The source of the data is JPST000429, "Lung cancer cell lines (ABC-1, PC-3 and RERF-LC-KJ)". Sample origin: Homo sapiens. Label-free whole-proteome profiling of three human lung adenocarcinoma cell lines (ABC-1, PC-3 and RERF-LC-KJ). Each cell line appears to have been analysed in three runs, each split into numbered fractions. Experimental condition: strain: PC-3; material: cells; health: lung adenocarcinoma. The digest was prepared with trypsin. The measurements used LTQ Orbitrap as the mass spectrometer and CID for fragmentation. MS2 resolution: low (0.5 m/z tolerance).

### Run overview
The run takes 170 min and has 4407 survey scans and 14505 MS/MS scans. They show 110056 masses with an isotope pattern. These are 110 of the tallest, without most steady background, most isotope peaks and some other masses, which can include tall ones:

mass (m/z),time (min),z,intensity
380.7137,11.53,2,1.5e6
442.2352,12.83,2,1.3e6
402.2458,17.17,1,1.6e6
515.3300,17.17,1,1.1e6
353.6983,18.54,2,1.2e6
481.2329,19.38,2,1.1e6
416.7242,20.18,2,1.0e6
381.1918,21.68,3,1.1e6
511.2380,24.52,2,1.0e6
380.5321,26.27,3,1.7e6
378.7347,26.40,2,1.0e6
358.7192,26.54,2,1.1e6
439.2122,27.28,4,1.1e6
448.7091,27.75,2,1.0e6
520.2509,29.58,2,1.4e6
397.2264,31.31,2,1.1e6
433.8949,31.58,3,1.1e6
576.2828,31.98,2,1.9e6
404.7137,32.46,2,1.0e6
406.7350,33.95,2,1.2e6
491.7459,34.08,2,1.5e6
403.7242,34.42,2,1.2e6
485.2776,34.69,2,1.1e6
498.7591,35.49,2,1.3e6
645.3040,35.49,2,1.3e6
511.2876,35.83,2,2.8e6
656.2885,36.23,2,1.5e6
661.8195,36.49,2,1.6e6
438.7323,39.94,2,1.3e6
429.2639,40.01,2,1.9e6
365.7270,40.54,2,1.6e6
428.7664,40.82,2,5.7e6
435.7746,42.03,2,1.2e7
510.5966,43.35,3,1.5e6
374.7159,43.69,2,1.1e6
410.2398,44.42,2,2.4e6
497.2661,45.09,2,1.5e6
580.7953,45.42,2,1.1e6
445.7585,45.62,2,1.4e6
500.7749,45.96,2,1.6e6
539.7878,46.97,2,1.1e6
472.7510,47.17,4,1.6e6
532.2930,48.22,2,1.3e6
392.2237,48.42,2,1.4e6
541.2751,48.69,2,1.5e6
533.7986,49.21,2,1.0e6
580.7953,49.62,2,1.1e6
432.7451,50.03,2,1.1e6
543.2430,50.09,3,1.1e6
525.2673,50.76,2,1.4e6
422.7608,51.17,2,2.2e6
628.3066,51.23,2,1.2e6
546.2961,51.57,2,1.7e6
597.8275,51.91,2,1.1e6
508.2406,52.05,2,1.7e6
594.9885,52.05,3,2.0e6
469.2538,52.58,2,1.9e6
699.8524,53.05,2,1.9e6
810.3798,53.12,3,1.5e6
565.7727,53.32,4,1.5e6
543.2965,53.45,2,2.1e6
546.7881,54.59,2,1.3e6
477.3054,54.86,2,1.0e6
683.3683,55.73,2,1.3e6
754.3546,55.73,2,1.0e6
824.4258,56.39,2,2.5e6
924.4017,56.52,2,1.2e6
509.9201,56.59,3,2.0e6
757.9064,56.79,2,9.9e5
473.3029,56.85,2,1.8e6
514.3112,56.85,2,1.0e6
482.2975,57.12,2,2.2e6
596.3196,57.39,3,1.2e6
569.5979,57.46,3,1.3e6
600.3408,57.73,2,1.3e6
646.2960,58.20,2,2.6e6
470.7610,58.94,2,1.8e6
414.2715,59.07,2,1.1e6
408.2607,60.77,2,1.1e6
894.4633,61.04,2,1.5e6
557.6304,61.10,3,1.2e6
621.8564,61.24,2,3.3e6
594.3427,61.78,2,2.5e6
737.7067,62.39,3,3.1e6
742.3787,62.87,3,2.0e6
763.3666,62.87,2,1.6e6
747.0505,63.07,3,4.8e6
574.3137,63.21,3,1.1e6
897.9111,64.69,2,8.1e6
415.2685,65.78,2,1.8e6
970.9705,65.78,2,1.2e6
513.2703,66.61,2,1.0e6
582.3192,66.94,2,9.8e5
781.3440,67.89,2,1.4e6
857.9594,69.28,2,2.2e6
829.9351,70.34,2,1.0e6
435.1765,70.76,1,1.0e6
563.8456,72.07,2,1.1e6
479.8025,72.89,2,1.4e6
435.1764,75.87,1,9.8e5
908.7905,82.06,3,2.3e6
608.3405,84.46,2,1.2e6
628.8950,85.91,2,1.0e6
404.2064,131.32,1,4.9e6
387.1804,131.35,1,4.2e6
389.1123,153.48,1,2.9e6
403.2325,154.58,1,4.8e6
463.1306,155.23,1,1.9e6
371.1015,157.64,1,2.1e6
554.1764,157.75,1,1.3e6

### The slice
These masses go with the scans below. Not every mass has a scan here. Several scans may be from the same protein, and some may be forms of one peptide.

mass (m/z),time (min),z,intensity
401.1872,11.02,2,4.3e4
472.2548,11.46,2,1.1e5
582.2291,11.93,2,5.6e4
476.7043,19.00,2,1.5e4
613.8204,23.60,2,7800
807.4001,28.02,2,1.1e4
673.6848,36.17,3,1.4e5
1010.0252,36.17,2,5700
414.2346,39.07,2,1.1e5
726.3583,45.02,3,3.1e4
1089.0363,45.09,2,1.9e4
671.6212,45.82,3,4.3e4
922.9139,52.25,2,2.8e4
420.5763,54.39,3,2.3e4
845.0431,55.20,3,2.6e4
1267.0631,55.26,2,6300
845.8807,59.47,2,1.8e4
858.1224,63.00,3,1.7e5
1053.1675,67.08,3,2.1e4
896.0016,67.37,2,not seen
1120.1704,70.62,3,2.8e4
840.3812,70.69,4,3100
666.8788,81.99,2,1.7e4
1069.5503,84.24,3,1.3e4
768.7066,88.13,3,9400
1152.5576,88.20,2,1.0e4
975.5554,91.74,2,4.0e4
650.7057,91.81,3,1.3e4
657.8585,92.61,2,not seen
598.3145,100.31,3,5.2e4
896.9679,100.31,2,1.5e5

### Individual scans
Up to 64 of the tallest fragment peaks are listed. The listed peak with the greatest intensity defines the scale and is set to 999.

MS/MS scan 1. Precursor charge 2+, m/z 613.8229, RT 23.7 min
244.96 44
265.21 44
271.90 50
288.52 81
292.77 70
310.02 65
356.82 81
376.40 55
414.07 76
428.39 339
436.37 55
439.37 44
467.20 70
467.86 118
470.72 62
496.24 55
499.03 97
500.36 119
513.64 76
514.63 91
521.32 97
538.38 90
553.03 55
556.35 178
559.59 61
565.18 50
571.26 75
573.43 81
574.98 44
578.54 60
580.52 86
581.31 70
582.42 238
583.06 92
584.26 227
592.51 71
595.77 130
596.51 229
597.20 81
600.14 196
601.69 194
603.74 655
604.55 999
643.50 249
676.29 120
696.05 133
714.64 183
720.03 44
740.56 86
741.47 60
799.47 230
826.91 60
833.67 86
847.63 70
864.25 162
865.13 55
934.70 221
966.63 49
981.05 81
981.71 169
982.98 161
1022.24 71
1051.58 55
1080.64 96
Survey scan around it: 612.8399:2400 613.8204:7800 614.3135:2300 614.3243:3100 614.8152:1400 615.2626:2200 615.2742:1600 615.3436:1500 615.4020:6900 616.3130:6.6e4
Hits:
* EQLGAQQEPVK (prob. 0.55)
Ion assignments:
b4	428.39
y5-H2O	582.42
parent-H2O^2+	604.55
y7	799.47
b9	981.71
b10	1080.64

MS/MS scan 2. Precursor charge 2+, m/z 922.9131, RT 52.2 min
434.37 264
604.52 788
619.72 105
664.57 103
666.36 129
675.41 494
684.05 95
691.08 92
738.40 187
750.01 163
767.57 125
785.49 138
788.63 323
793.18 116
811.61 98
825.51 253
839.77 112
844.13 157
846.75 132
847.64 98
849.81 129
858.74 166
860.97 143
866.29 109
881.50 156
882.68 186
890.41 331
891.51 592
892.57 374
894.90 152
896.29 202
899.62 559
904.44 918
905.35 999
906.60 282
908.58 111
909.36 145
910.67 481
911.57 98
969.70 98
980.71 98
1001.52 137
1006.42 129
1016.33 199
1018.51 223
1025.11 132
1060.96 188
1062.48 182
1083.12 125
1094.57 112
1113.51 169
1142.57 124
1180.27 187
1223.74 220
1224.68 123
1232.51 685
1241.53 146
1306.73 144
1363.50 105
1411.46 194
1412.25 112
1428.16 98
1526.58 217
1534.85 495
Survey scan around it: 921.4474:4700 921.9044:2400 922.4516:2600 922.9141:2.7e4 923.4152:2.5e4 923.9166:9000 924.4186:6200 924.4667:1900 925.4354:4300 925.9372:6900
Hits:
* YM[Oxidation]SNTTDVELAGLDGDK (prob. 0.99)
Ion assignments:
y4	434.37
y6	604.52
y7	675.41
y8	788.63
b11-H2O	1223.74
b11-H2O M+1	1224.68
y12	1232.51
b11	1241.53
b14	1526.58
y15	1534.85

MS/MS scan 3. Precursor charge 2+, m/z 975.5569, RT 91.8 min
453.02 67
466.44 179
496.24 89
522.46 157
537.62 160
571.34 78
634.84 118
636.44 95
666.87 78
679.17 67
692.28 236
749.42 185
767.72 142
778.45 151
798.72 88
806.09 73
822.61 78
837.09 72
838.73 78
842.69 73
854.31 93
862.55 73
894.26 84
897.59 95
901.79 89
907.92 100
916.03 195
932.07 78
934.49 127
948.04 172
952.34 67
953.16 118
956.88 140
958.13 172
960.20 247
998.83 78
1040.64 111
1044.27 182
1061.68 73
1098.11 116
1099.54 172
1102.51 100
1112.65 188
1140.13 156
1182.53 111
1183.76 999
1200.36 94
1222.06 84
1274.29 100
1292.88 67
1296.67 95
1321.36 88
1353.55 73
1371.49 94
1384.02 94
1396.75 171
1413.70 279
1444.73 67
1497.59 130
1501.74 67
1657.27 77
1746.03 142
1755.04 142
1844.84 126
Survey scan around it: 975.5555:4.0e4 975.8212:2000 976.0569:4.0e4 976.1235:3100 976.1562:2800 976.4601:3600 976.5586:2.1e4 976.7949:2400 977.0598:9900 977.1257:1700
Hits:
* ILIIGGSIANFTNVAATFK (prob. 0.99)
Ion assignments:
y4	466.44
y5	537.62
y6 or b7-H2O	636.44
y15^2+ or b8-H2O	749.42
b8	767.72
y16^2+	806.09
b9	838.73
y17^2+	862.55
y9	998.83
b11	1099.54
y10	1112.65
y11	1183.76
y12	1296.67
y13	1384.02
b14-NH3	1396.75
b14	1413.70
b17	1657.27

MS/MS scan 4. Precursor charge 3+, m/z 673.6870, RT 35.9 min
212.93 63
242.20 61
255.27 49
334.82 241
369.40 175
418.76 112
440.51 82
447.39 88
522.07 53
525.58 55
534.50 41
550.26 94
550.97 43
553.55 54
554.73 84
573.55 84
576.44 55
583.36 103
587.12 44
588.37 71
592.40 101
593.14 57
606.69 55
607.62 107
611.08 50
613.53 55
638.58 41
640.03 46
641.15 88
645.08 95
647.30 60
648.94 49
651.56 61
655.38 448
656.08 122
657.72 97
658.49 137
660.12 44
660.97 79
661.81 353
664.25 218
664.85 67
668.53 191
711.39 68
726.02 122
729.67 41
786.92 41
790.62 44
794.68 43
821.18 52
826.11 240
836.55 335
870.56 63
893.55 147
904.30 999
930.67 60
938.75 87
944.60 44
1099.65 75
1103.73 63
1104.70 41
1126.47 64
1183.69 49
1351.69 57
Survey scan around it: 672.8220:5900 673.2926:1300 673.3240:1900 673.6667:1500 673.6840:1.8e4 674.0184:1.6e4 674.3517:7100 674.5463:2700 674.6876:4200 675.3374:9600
Hits:
* IVAERPGTNSTGPAPMAPPR (prob. 0.99)
Ion assignments:
y2-NH3	255.27
y6^2+	334.82
y3	369.40
y8^2+	418.76
y4	440.51
y9^2+	447.39
b12-H2O^2+	583.36
b12^2+	592.40
a6	638.58
y13-H2O^2+	640.03
b13^2+	641.15
y13^2+	648.94
y6-NH3	651.56
y6	668.53
y15^2+	726.02
b16^2+	790.62
b17^2+	826.11
y8	836.55
y9	893.55
y18^2+	904.30
b9	938.75
y19-H2O^2+	944.60
b12	1183.69
b14	1351.69

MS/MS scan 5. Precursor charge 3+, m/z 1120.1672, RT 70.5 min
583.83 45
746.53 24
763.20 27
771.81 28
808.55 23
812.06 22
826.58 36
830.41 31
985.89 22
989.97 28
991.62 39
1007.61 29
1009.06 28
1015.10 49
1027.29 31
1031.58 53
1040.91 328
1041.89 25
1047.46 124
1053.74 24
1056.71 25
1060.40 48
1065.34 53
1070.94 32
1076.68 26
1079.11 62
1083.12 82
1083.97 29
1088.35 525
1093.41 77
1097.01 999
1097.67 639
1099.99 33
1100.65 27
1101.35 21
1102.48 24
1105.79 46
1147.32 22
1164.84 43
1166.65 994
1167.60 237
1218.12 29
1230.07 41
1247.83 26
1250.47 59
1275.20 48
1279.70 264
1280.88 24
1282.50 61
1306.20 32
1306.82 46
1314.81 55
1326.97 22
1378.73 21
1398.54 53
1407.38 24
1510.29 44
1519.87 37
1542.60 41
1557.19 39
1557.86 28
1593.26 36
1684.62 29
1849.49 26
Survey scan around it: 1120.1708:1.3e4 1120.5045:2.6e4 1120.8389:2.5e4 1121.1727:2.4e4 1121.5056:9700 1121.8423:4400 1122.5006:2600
Hits:
* GM[+15.9949]QELGVHPDQETYTDYVIPC[+71.0371]FDSVNSAR (prob. 0.90)
Ion assignments:
b18^2+	1040.91
b19-H2O^2+ or b19-NH3^2+	1088.35
b19^2+	1097.01
y10	1166.65
y10 M+1	1167.60
y11	1279.70
y11 M+1	1280.88
y22^2+	1314.81
y12	1378.73
b24^2+	1407.38
b27^2+	1557.19

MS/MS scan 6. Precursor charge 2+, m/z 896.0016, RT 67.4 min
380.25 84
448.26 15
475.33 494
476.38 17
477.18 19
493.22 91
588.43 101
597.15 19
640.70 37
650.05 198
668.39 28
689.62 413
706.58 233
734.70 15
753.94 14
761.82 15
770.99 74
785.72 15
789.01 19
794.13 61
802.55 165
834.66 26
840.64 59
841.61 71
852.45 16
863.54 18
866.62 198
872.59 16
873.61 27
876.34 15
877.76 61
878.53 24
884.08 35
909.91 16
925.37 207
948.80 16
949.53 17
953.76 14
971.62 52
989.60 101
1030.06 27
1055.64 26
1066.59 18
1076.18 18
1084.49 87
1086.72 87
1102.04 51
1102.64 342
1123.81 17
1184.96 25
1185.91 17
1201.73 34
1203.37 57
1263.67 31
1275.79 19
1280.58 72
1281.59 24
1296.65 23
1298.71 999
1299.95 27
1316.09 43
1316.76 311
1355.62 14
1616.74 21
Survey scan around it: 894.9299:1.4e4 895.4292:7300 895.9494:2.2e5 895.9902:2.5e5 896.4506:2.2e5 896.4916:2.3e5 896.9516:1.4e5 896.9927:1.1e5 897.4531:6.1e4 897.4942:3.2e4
Hits:
* SRSLSGTGRSLVGSWLK (prob. 0.50)
Ion assignments:
b6	588.43
y6 or b7	689.62
y7	802.55
b10-H2O	971.62
b10	989.60
b11-H2O or y10-H2O	1084.49
y10 or b11	1102.64
b12	1201.73

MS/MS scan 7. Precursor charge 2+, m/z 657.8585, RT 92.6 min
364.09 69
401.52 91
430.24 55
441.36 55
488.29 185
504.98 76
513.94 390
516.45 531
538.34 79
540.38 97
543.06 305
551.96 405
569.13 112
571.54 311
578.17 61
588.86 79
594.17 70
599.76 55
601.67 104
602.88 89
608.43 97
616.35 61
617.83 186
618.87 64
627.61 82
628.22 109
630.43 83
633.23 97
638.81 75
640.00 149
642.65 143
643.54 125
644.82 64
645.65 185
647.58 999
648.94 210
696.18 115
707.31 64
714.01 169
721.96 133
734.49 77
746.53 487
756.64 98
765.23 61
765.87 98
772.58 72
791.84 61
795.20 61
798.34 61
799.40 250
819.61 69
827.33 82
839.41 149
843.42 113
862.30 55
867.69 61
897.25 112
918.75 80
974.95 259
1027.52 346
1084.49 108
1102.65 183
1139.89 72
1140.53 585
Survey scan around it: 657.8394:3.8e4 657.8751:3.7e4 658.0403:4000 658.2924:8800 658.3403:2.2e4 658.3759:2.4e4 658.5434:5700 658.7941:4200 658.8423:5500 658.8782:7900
Hits:
* C[+71.0371]LIIGAGPC[+71.0371]GLR (prob. 0.40)
Ion assignments:
y5	616.35
parent-H2O^2+	648.94
y10	1027.52
y11 or b11	1140.53

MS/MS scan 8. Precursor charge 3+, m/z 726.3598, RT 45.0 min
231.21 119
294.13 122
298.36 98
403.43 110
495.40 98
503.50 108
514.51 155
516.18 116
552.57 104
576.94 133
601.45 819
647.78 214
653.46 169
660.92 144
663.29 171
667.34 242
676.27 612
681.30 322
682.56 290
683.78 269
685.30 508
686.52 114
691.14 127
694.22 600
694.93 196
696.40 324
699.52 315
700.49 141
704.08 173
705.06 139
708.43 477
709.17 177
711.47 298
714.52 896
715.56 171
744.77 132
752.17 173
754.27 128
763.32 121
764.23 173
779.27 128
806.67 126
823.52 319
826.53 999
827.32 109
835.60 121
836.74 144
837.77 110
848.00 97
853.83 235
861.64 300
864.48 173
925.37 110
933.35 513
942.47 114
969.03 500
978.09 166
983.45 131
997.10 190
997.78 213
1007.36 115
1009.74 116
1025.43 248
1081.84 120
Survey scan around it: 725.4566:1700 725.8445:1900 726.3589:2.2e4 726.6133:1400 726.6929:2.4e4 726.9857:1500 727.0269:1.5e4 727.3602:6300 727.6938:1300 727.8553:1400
Hits:
* GAAAAATGQPGTAPAGTPGAPPLAGM[Oxidation] (prob. 0.90)
Ion assignments:
y3	294.13
b7	514.51
y6	601.45
b17^2+	676.27
b9	699.52
b9 M+1	700.49
y8-H2O	711.47
y9	826.53
b11-H2O	835.60
b24-H2O^2+	969.03
b24^2+	978.09

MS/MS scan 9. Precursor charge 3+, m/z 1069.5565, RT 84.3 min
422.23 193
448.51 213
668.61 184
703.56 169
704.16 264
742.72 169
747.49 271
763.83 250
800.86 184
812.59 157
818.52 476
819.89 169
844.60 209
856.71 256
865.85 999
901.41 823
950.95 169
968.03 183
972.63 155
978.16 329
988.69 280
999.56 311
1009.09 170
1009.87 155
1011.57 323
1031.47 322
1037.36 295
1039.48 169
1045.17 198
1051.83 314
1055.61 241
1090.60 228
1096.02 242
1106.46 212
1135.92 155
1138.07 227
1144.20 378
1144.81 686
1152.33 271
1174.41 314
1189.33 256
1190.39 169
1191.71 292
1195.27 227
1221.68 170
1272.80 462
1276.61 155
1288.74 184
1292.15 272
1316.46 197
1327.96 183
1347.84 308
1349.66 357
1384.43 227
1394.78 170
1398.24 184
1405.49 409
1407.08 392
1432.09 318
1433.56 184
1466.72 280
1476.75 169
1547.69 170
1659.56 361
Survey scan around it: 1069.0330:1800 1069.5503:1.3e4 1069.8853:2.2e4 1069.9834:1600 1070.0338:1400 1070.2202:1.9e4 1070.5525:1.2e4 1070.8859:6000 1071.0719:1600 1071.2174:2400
Hits:
* EQGVLTGM[Oxidation]NETSAVIIAAPQNFTPSVIFQK (prob. 0.60)
Ion assignments:
y3	422.23
y6-NH3	704.16
y7	818.52
b17-H2O^2+	856.71
b17^2+	865.85
b18^2+	901.41
y18^2+	972.63
b22^2+	1144.81
b23^2+	1195.27
b13-H2O	1316.46
y12	1405.49
b14	1433.56
y13	1476.75
y14	1547.69
b16	1659.56

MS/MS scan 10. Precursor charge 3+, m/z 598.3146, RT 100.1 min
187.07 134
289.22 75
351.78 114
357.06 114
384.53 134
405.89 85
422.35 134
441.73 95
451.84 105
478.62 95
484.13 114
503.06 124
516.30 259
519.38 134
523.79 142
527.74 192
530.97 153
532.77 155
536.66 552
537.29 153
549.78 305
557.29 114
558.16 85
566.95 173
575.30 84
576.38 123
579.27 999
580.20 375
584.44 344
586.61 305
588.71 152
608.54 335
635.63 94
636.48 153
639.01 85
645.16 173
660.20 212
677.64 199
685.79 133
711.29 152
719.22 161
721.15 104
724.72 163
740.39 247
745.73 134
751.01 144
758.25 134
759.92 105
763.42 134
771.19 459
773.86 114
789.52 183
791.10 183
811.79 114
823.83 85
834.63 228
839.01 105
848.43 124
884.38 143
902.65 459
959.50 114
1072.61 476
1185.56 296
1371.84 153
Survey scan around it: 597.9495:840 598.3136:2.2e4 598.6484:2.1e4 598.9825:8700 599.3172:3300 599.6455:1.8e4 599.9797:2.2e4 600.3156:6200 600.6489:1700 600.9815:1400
Hits:
* EEM[Oxidation]GIGGVLGLLWFQK (prob. 0.99)
Ion assignments:
y3	422.35
b9^2+	451.84
y8^2+	503.06
b11^2+	536.66
b5	576.38
b12-H2O^2+	584.44
y4	608.54
b13-H2O^2+	677.64
b14-H2O^2+	751.01
b14^2+	759.92
b8	789.52
y6	834.63
b9	902.65
b10	959.50
b11	1072.61
b12	1185.56
b13	1371.84

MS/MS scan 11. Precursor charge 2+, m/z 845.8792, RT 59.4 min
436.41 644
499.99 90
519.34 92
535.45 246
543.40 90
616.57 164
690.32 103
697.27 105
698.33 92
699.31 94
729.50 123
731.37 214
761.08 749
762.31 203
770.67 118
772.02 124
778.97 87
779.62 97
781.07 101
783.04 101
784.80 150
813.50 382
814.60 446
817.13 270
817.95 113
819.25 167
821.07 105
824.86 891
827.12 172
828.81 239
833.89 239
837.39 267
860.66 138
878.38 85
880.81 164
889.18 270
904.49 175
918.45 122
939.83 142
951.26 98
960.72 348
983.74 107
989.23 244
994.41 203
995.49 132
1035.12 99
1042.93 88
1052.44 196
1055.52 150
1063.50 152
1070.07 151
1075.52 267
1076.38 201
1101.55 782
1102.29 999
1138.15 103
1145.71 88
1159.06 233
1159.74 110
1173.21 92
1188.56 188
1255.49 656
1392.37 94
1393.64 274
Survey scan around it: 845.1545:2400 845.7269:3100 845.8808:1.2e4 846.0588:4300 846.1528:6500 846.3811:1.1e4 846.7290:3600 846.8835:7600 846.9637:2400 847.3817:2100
Hits:
* AVQGM[+15.9949]LDFDYVC[+71.0371]SR (prob. 0.90)
Ion assignments:
y3	436.41
y4	535.45
b6	616.57
b7	731.37
y12^2+	761.08
y6	813.50
b8	878.38
y7	960.72
y8	1075.52
y8 M+1	1076.38
y9	1188.56
b11	1255.49

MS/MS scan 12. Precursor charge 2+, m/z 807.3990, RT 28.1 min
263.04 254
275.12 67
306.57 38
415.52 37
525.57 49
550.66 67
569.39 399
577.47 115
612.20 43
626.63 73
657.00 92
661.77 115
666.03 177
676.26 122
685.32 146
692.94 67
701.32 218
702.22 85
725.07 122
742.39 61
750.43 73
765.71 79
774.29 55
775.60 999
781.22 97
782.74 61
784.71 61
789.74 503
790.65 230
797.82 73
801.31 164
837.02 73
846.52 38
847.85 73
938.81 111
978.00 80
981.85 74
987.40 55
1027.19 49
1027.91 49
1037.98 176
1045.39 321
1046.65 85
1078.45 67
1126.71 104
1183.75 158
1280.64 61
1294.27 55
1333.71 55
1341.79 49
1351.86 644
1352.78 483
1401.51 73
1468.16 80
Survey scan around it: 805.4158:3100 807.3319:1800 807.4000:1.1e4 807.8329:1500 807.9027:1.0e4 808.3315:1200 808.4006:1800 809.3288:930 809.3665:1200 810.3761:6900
Relative to scan 4, this peptide measures about 405.26 Da lighter. The peaks in common include that scan's b9, b12 and b14. Moved by the same mass, divided by the ion's charge: that scan's y6 to 263.04 (y2 here), y18^2+ to 701.32 (y14^2+ here).
Hits:
* IVAERPGTNSTGPAPM[Oxidation] (prob. 0.99)
Ion assignments:
y2	263.04
b5	569.39
y13-H2O^2+	657.00
y13^2+	666.03
y7	676.26
y14^2+	701.32
b15^2+	725.07
b9	938.81
y11	1045.39
b11	1126.71
b12	1183.75
b13	1280.64
b14-H2O	1333.71
b14	1351.86
b14 M+1	1352.78

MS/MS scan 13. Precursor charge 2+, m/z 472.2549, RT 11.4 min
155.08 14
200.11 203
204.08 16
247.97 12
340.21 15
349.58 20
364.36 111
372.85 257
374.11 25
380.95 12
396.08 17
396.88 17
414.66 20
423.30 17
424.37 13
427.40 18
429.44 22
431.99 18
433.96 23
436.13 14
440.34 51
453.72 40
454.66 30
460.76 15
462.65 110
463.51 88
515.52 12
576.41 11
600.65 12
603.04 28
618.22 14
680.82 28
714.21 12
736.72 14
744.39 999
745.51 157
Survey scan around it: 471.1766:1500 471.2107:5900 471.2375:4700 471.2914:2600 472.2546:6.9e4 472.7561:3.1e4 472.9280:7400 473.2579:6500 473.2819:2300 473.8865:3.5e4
Hits:
* AKPAM[Oxidation]PQGK (prob. 0.98)
Ion assignments:
b2	200.11
y7^2+	372.85
y4	429.44
y7	744.39
y7 M+1	745.51

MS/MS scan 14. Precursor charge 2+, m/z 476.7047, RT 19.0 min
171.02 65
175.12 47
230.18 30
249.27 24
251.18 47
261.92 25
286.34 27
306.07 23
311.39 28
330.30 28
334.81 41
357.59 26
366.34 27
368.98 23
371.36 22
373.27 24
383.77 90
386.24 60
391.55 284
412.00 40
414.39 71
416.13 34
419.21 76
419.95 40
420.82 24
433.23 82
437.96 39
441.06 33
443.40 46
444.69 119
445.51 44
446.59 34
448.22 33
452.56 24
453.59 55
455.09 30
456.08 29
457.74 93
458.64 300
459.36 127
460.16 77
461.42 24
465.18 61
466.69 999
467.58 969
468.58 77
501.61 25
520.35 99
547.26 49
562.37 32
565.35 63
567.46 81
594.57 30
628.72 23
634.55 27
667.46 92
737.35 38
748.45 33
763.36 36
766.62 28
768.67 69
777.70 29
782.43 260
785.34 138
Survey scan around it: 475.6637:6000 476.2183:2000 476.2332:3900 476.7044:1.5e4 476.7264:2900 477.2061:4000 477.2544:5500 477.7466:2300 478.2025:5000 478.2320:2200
Hits:
* GLDM[Oxidation]ETDR (prob. 0.99)
Ion assignments:
y1	175.12
b3	286.34
y3-H2O	373.27
y3 or y6^2+	391.55
b4	433.23
y4	520.35
b5	562.37
y5	667.46
y6	782.43

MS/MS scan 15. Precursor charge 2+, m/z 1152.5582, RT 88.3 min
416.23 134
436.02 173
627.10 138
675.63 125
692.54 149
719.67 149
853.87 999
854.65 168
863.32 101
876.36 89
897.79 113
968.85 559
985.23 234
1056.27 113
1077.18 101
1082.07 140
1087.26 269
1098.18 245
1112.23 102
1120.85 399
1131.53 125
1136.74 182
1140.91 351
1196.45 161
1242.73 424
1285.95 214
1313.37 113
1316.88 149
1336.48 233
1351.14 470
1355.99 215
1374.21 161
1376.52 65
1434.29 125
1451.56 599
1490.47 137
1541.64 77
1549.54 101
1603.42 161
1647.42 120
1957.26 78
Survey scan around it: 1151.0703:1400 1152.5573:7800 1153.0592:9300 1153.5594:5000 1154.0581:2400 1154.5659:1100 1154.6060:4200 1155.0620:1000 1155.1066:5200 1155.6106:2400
Hits:
* GEASEDLC[+71.0371]EM[+15.9949]ALDPELLLLR (prob. 0.90)
Ion assignments:
y7	853.87
b8	876.36
y8	968.85
y9	1082.07
b12	1336.48
b13	1451.56

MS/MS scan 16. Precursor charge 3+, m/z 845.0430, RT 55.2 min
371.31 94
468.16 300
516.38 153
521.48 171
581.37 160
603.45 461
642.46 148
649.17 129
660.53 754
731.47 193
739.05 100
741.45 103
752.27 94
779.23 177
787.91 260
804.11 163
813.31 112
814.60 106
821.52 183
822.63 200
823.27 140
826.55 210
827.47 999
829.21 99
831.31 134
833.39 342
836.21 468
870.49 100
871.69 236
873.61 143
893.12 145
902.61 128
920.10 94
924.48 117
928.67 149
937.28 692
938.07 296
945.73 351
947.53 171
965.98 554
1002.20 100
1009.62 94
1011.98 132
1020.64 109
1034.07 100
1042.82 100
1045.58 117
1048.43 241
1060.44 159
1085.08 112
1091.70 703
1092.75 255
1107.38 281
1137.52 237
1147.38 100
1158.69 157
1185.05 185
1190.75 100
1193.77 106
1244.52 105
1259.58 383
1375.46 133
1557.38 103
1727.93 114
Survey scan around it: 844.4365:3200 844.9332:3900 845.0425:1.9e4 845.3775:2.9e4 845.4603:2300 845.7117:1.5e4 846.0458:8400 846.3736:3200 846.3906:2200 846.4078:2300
Hits:
* LQEALDAEM[+15.9949]LEDEAGGGGAGPGGAC[+71.0371]K (prob. 0.90)
Ion assignments:
b3	371.31
y6	603.45
y7-H2O or a6	642.46
y7	660.53
y8	731.47
b7	741.45
b14-H2O^2+	779.23
b14^2+	787.91
y10-H2O	827.47
b16-H2O^2+	836.21
b8	870.49
b17^2+	873.61
b18-H2O^2+	893.12
y11	902.61
b19-H2O^2+	928.67
b19^2+	937.28
b20^2+	965.98
b22-H2O^2+	1034.07
b24^2+	1107.38
b11	1259.58

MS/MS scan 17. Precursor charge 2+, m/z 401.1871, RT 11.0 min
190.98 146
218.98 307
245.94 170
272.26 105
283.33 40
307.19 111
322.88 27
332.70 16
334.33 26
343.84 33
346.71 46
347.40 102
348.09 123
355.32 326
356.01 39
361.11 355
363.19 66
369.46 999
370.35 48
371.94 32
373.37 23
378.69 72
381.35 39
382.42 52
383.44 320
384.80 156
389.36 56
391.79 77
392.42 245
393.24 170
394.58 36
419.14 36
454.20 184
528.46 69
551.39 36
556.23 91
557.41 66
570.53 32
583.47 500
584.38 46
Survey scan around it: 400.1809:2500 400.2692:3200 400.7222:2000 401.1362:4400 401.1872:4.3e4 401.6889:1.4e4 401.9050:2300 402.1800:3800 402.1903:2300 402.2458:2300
Hits:
* M[Oxidation]AEAHAR (prob. 0.95)
Ion assignments:
a2	190.98
b2	218.98
y2	245.94
b3	348.09
y3	383.44
parent-H2O^2+	392.42
b4	419.14
y4	454.20
b5	556.23
y5	583.47
y5 M+1	584.38

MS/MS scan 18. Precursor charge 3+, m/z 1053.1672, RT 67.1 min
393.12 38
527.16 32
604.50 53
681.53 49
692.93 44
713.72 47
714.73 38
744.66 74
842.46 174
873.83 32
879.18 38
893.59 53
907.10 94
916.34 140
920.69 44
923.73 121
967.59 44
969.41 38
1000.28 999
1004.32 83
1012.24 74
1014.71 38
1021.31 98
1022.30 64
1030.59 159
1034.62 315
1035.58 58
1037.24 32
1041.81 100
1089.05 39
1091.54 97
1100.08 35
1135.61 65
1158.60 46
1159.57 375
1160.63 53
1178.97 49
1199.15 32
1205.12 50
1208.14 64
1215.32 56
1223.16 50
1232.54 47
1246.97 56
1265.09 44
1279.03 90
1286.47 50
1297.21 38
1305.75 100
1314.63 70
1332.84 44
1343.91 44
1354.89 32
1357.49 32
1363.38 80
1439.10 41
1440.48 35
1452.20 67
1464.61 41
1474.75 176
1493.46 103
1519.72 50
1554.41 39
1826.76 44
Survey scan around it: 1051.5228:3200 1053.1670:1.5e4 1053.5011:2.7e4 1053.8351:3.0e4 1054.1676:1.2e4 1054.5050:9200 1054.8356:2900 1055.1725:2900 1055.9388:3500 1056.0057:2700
Hits:
* EEEGLAN[Deamidated]GSAAEPAM[Oxidation]PNTYGVEPLPQEVLK (prob. 0.80)
Ion assignments:
y15^2+	842.46
y16-H2O^2+	907.10
y16^2+	916.34
y8	923.73
y18^2+	1000.28
b20^2+	1004.32
b11	1030.59
y9-H2O	1034.62
y9-H2O M+1	1035.58
y20-H2O^2+ or y20-NH3^2+	1091.54
y21^2+	1135.61
b12	1159.57
b12 M+1	1160.63
b24^2+	1223.16
y12-NH3	1354.89
y26^2+	1357.49
b15	1474.75

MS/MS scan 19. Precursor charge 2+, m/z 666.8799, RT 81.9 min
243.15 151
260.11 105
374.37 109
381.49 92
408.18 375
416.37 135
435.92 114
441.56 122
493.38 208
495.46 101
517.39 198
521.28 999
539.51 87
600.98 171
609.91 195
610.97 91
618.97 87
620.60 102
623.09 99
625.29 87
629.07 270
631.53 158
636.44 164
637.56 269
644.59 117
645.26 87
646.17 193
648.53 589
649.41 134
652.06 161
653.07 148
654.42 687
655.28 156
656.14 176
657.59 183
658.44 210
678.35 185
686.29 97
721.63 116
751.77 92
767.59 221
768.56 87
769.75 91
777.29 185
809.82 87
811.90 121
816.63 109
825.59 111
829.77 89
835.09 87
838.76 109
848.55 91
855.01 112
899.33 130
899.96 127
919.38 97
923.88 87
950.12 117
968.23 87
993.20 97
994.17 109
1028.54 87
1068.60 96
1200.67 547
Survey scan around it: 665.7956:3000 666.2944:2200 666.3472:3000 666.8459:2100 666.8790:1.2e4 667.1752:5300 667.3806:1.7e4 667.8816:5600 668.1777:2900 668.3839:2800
Hits:
* ILIIGGSIANFTN (prob. 0.98)
Ion assignments:
b7-H2O	636.44
b7	654.42
b7 M+1	655.28
b8	767.59
b8 M+1	768.56
b12	1200.67

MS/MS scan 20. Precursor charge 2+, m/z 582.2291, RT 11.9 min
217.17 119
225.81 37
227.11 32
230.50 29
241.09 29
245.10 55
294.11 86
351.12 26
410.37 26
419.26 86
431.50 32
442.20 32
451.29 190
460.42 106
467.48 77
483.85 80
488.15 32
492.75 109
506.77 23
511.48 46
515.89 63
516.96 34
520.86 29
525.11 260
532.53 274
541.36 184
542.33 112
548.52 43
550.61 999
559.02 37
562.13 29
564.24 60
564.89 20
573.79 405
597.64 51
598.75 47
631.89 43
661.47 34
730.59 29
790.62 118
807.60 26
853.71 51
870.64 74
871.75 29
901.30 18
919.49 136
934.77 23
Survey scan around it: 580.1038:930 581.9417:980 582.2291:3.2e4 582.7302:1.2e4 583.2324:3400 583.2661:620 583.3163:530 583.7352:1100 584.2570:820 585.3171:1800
Hits:
* DEEEETHM[Oxidation]K (prob. 0.99)
Ion assignments:
a2	217.17
b2-H2O	227.11
b2	245.10
y2	294.11
y3	431.50
y7-H2O^2+	451.29
y7^2+	460.42
y8^2+	525.11
y4	532.53
y5	661.47
y6	790.62
y7	919.49

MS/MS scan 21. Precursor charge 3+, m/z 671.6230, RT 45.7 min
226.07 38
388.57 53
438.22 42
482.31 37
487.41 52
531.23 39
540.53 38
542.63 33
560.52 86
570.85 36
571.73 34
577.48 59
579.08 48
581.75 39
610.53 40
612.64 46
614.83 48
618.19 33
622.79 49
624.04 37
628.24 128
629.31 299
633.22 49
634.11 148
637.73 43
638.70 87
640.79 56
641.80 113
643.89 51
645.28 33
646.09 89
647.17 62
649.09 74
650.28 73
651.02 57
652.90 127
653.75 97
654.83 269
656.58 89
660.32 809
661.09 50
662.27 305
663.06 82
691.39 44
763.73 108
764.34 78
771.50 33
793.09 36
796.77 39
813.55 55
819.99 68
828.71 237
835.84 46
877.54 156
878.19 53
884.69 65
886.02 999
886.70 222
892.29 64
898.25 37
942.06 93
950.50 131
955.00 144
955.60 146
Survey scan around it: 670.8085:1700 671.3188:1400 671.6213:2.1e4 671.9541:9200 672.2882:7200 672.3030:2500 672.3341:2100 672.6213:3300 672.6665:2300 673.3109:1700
Hits:
* KEDTAFSDWSDEDVPDR isolated at M+1 (prob. 0.35)
Ion assignments:
b11^2+	641.80
y11^2+	660.32
b13^2+	763.73
b14^2+	813.55

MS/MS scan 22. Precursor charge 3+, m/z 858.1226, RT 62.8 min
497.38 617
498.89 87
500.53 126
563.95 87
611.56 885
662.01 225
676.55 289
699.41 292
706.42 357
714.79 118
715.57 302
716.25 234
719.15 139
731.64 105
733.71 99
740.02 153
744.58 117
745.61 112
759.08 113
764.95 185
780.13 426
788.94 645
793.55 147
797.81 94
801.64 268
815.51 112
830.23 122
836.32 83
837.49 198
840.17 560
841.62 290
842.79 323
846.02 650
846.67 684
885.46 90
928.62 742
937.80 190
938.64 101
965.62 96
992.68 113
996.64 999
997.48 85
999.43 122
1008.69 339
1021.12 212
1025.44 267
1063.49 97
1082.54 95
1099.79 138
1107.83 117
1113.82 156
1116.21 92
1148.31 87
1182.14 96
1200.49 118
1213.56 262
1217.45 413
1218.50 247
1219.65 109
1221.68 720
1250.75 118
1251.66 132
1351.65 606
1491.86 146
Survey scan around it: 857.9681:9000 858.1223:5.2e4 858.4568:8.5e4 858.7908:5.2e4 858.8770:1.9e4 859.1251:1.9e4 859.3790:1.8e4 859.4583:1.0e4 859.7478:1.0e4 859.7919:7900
Compared with scan 8, the neutral mass is about 395.29 Da heavier. The peaks in common include scan 8's b9 and b17^2+. Moved by the same mass: scan 8's y6 to 996.64 (y10 here), y9 to 1221.68 (y13 here).
Hits:
* GAAAAATGQPGTAPAGTPGAPPLAGMAIVK (prob. 0.60)
Ion assignments:
y10^2+	498.89
y13^2+	611.56
y14^2+	662.01
b17^2+	676.55
b9	699.41
b19-H2O^2+	744.58
b20-H2O^2+	780.13
b20^2+	788.94
b11-NH3	836.32
b21^2+	837.49
y21^2+	937.80
y10	996.64
y10 M+1	997.48
b13	1025.44
y25^2+	1116.21
b29^2+ or y28-H2O^2+	1213.56
y13	1221.68
b16	1250.75
b17	1351.65

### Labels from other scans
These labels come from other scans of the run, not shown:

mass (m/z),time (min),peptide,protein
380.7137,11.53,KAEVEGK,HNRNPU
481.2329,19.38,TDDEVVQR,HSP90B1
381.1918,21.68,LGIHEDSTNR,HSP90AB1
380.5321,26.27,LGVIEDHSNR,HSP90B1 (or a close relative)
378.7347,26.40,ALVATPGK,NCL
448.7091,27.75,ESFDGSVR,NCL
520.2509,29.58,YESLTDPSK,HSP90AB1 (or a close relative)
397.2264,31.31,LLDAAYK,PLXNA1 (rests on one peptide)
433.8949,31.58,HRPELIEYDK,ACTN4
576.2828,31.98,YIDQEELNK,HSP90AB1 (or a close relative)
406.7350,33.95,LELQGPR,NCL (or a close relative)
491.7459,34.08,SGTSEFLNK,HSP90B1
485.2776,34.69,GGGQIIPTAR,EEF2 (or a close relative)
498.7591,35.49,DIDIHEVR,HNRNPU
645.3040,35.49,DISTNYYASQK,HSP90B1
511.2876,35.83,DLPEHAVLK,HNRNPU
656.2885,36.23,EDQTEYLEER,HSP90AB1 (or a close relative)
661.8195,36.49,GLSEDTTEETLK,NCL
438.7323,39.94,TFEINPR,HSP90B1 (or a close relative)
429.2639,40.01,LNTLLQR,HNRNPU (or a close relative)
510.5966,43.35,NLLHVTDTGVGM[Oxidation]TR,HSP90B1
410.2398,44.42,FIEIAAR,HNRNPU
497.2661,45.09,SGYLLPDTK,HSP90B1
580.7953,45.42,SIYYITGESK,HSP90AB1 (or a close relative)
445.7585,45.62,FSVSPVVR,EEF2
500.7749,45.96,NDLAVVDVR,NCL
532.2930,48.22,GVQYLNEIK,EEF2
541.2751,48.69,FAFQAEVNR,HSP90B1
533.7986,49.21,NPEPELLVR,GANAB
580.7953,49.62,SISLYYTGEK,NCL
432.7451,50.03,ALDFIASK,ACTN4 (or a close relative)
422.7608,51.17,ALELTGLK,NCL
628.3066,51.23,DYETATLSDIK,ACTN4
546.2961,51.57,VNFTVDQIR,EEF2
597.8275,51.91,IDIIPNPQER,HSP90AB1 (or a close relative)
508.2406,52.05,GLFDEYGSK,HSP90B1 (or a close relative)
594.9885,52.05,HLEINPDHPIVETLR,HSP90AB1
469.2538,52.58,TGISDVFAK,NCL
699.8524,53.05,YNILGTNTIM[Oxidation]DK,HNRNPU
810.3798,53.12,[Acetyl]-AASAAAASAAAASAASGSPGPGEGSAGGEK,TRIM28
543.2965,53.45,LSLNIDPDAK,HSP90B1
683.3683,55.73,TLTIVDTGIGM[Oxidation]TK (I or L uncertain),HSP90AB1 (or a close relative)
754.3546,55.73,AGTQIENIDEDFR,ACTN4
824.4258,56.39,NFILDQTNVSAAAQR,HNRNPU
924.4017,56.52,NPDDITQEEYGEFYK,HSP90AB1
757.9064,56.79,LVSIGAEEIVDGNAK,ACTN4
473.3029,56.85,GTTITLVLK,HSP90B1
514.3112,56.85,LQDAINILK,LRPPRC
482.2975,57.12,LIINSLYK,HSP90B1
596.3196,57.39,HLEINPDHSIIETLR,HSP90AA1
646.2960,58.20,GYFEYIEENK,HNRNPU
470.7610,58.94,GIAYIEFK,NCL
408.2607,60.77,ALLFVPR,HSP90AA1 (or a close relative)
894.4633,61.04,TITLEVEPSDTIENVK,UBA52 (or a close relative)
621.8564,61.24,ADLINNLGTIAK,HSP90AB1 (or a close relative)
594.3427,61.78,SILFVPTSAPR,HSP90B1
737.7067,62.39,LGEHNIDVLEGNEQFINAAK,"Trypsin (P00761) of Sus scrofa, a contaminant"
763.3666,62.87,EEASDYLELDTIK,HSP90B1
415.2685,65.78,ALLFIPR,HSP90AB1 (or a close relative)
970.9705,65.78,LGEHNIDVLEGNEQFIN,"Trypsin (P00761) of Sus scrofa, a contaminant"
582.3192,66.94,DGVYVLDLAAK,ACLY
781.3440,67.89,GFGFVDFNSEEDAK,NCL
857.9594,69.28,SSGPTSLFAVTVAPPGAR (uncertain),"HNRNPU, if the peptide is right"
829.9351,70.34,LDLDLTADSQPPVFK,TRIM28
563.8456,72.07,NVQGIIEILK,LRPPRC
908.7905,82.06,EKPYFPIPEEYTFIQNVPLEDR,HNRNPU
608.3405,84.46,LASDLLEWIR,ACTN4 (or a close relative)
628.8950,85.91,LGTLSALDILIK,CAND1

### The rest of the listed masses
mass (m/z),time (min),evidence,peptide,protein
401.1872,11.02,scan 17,M[Oxidation]AEAHAR,MCM2
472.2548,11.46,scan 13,AKPAM[Oxidation]PQGK,a variant or close relative of ACLY
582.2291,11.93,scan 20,DEEEETHM[Oxidation]K,DBN1
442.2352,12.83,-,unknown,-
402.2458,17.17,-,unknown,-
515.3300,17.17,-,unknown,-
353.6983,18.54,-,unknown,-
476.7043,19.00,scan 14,GLDM[Oxidation]ETDR,MOV10
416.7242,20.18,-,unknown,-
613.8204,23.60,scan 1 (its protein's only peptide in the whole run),EQLGAQQEPVK (uncertain),"CFLAR, if the peptide is right (rests on one peptide)"
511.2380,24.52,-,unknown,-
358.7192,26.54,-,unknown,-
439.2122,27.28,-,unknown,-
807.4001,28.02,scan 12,IVAERPGTNSTGPAPM[Oxidation],TRIM28
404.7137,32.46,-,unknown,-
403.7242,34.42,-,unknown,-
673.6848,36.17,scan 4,IVAERPGTNSTGPAPMAPPR,TRIM28
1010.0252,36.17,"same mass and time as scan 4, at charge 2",IVAERPGTNSTGPAPMAPPR,TRIM28
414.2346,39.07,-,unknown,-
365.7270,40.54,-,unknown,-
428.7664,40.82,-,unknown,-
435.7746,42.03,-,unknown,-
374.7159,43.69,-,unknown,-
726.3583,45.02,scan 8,GAAAAATGQPGTAPAGTPGAPPLAGM[Oxidation],TRIM28
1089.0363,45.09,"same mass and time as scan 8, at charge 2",GAAAAATGQPGTAPAGTPGAPPLAGM[Oxidation],TRIM28
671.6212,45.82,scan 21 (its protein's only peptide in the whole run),KEDTAFSDWSDEDVPDR isolated at M+1 (only a guess),"ZC3H13, if the peptide is right (rests on one peptide)"
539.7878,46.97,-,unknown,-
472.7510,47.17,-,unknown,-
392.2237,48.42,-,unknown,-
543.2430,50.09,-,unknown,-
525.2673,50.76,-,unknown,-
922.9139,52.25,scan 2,YM[Oxidation]SNTTDVELAGLDGDK,SEC24C
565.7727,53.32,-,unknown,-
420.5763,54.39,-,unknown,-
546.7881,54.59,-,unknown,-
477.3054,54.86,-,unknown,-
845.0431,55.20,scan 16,LQEALDAEM[+15.9949]LEDEAGGGGAGPGGAC[+71.0371]K,HNRNPUL2
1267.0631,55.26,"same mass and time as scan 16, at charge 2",LQEALDAEM[+15.9949]LEDEAGGGGAGPGGAC[+71.0371]K,HNRNPUL2
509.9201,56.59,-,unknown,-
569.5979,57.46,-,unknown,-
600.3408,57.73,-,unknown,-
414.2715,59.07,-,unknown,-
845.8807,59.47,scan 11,AVQGM[+15.9949]LDFDYVC[+71.0371]SR,ACLY
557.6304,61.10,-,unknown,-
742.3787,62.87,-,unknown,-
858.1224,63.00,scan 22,GAAAAATGQPGTAPAGTPGAPPLAGMAIVK (uncertain),"TRIM28, if the peptide is right"
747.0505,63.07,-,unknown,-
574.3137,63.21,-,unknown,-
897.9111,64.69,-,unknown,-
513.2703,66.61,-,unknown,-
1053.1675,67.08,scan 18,EEEGLAN[Deamidated]GSAAEPAM[Oxidation]PNTYGVEPLPQEVLK (uncertain),"MCM2, if the peptide is right"
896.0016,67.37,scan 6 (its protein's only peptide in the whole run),SRSLSGTGRSLVGSWLK (only a guess),"KIAA0930, if the peptide is right (rests on one peptide)"
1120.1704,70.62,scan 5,GM[+15.9949]QELGVHPDQETYTDYVIPC[+71.0371]FDSVNSAR,LRPPRC
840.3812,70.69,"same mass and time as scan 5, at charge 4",GM[+15.9949]QELGVHPDQETYTDYVIPC[+71.0371]FDSVNSAR,LRPPRC
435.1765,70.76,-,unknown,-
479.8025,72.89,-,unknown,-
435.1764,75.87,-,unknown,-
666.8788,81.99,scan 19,ILIIGGSIANFTN,ACLY
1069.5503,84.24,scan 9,EQGVLTGM[Oxidation]NETSAVIIAAPQNFTPSVIFQK (uncertain),"AP3B1, if the peptide is right"
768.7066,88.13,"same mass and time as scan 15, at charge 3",GEASEDLC[+71.0371]EM[+15.9949]ALDPELLLLR,CCAR2
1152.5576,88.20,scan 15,GEASEDLC[+71.0371]EM[+15.9949]ALDPELLLLR,CCAR2
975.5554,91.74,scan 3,ILIIGGSIANFTNVAATFK,ACLY
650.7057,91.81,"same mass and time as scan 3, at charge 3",ILIIGGSIANFTNVAATFK,ACLY
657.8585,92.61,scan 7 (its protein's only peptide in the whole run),C[+71.0371]LIIGAGPC[+71.0371]GLR (only a guess),"MICAL3, if the peptide is right (rests on one peptide)"
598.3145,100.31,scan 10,EEM[Oxidation]GIGGVLGLLWFQK,ACLY
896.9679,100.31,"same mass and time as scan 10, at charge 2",EEM[Oxidation]GIGGVLGLLWFQK,ACLY
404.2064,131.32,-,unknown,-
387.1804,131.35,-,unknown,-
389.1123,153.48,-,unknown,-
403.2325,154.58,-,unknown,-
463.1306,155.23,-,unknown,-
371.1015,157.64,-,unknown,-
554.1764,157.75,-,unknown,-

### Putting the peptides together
- Scans 3, 10, 11, 13 and 19: 5 peptides of ATP-citrate synthase (ACLY, P53396) or of its close relatives.
- Scans 4, 8 and 12: 3 peptides of Transcription intermediary factor 1-beta (TRIM28, Q13263). These scans cover residues 408-427 and 525-550 of its 835 residues. Scan 22 may belong here too.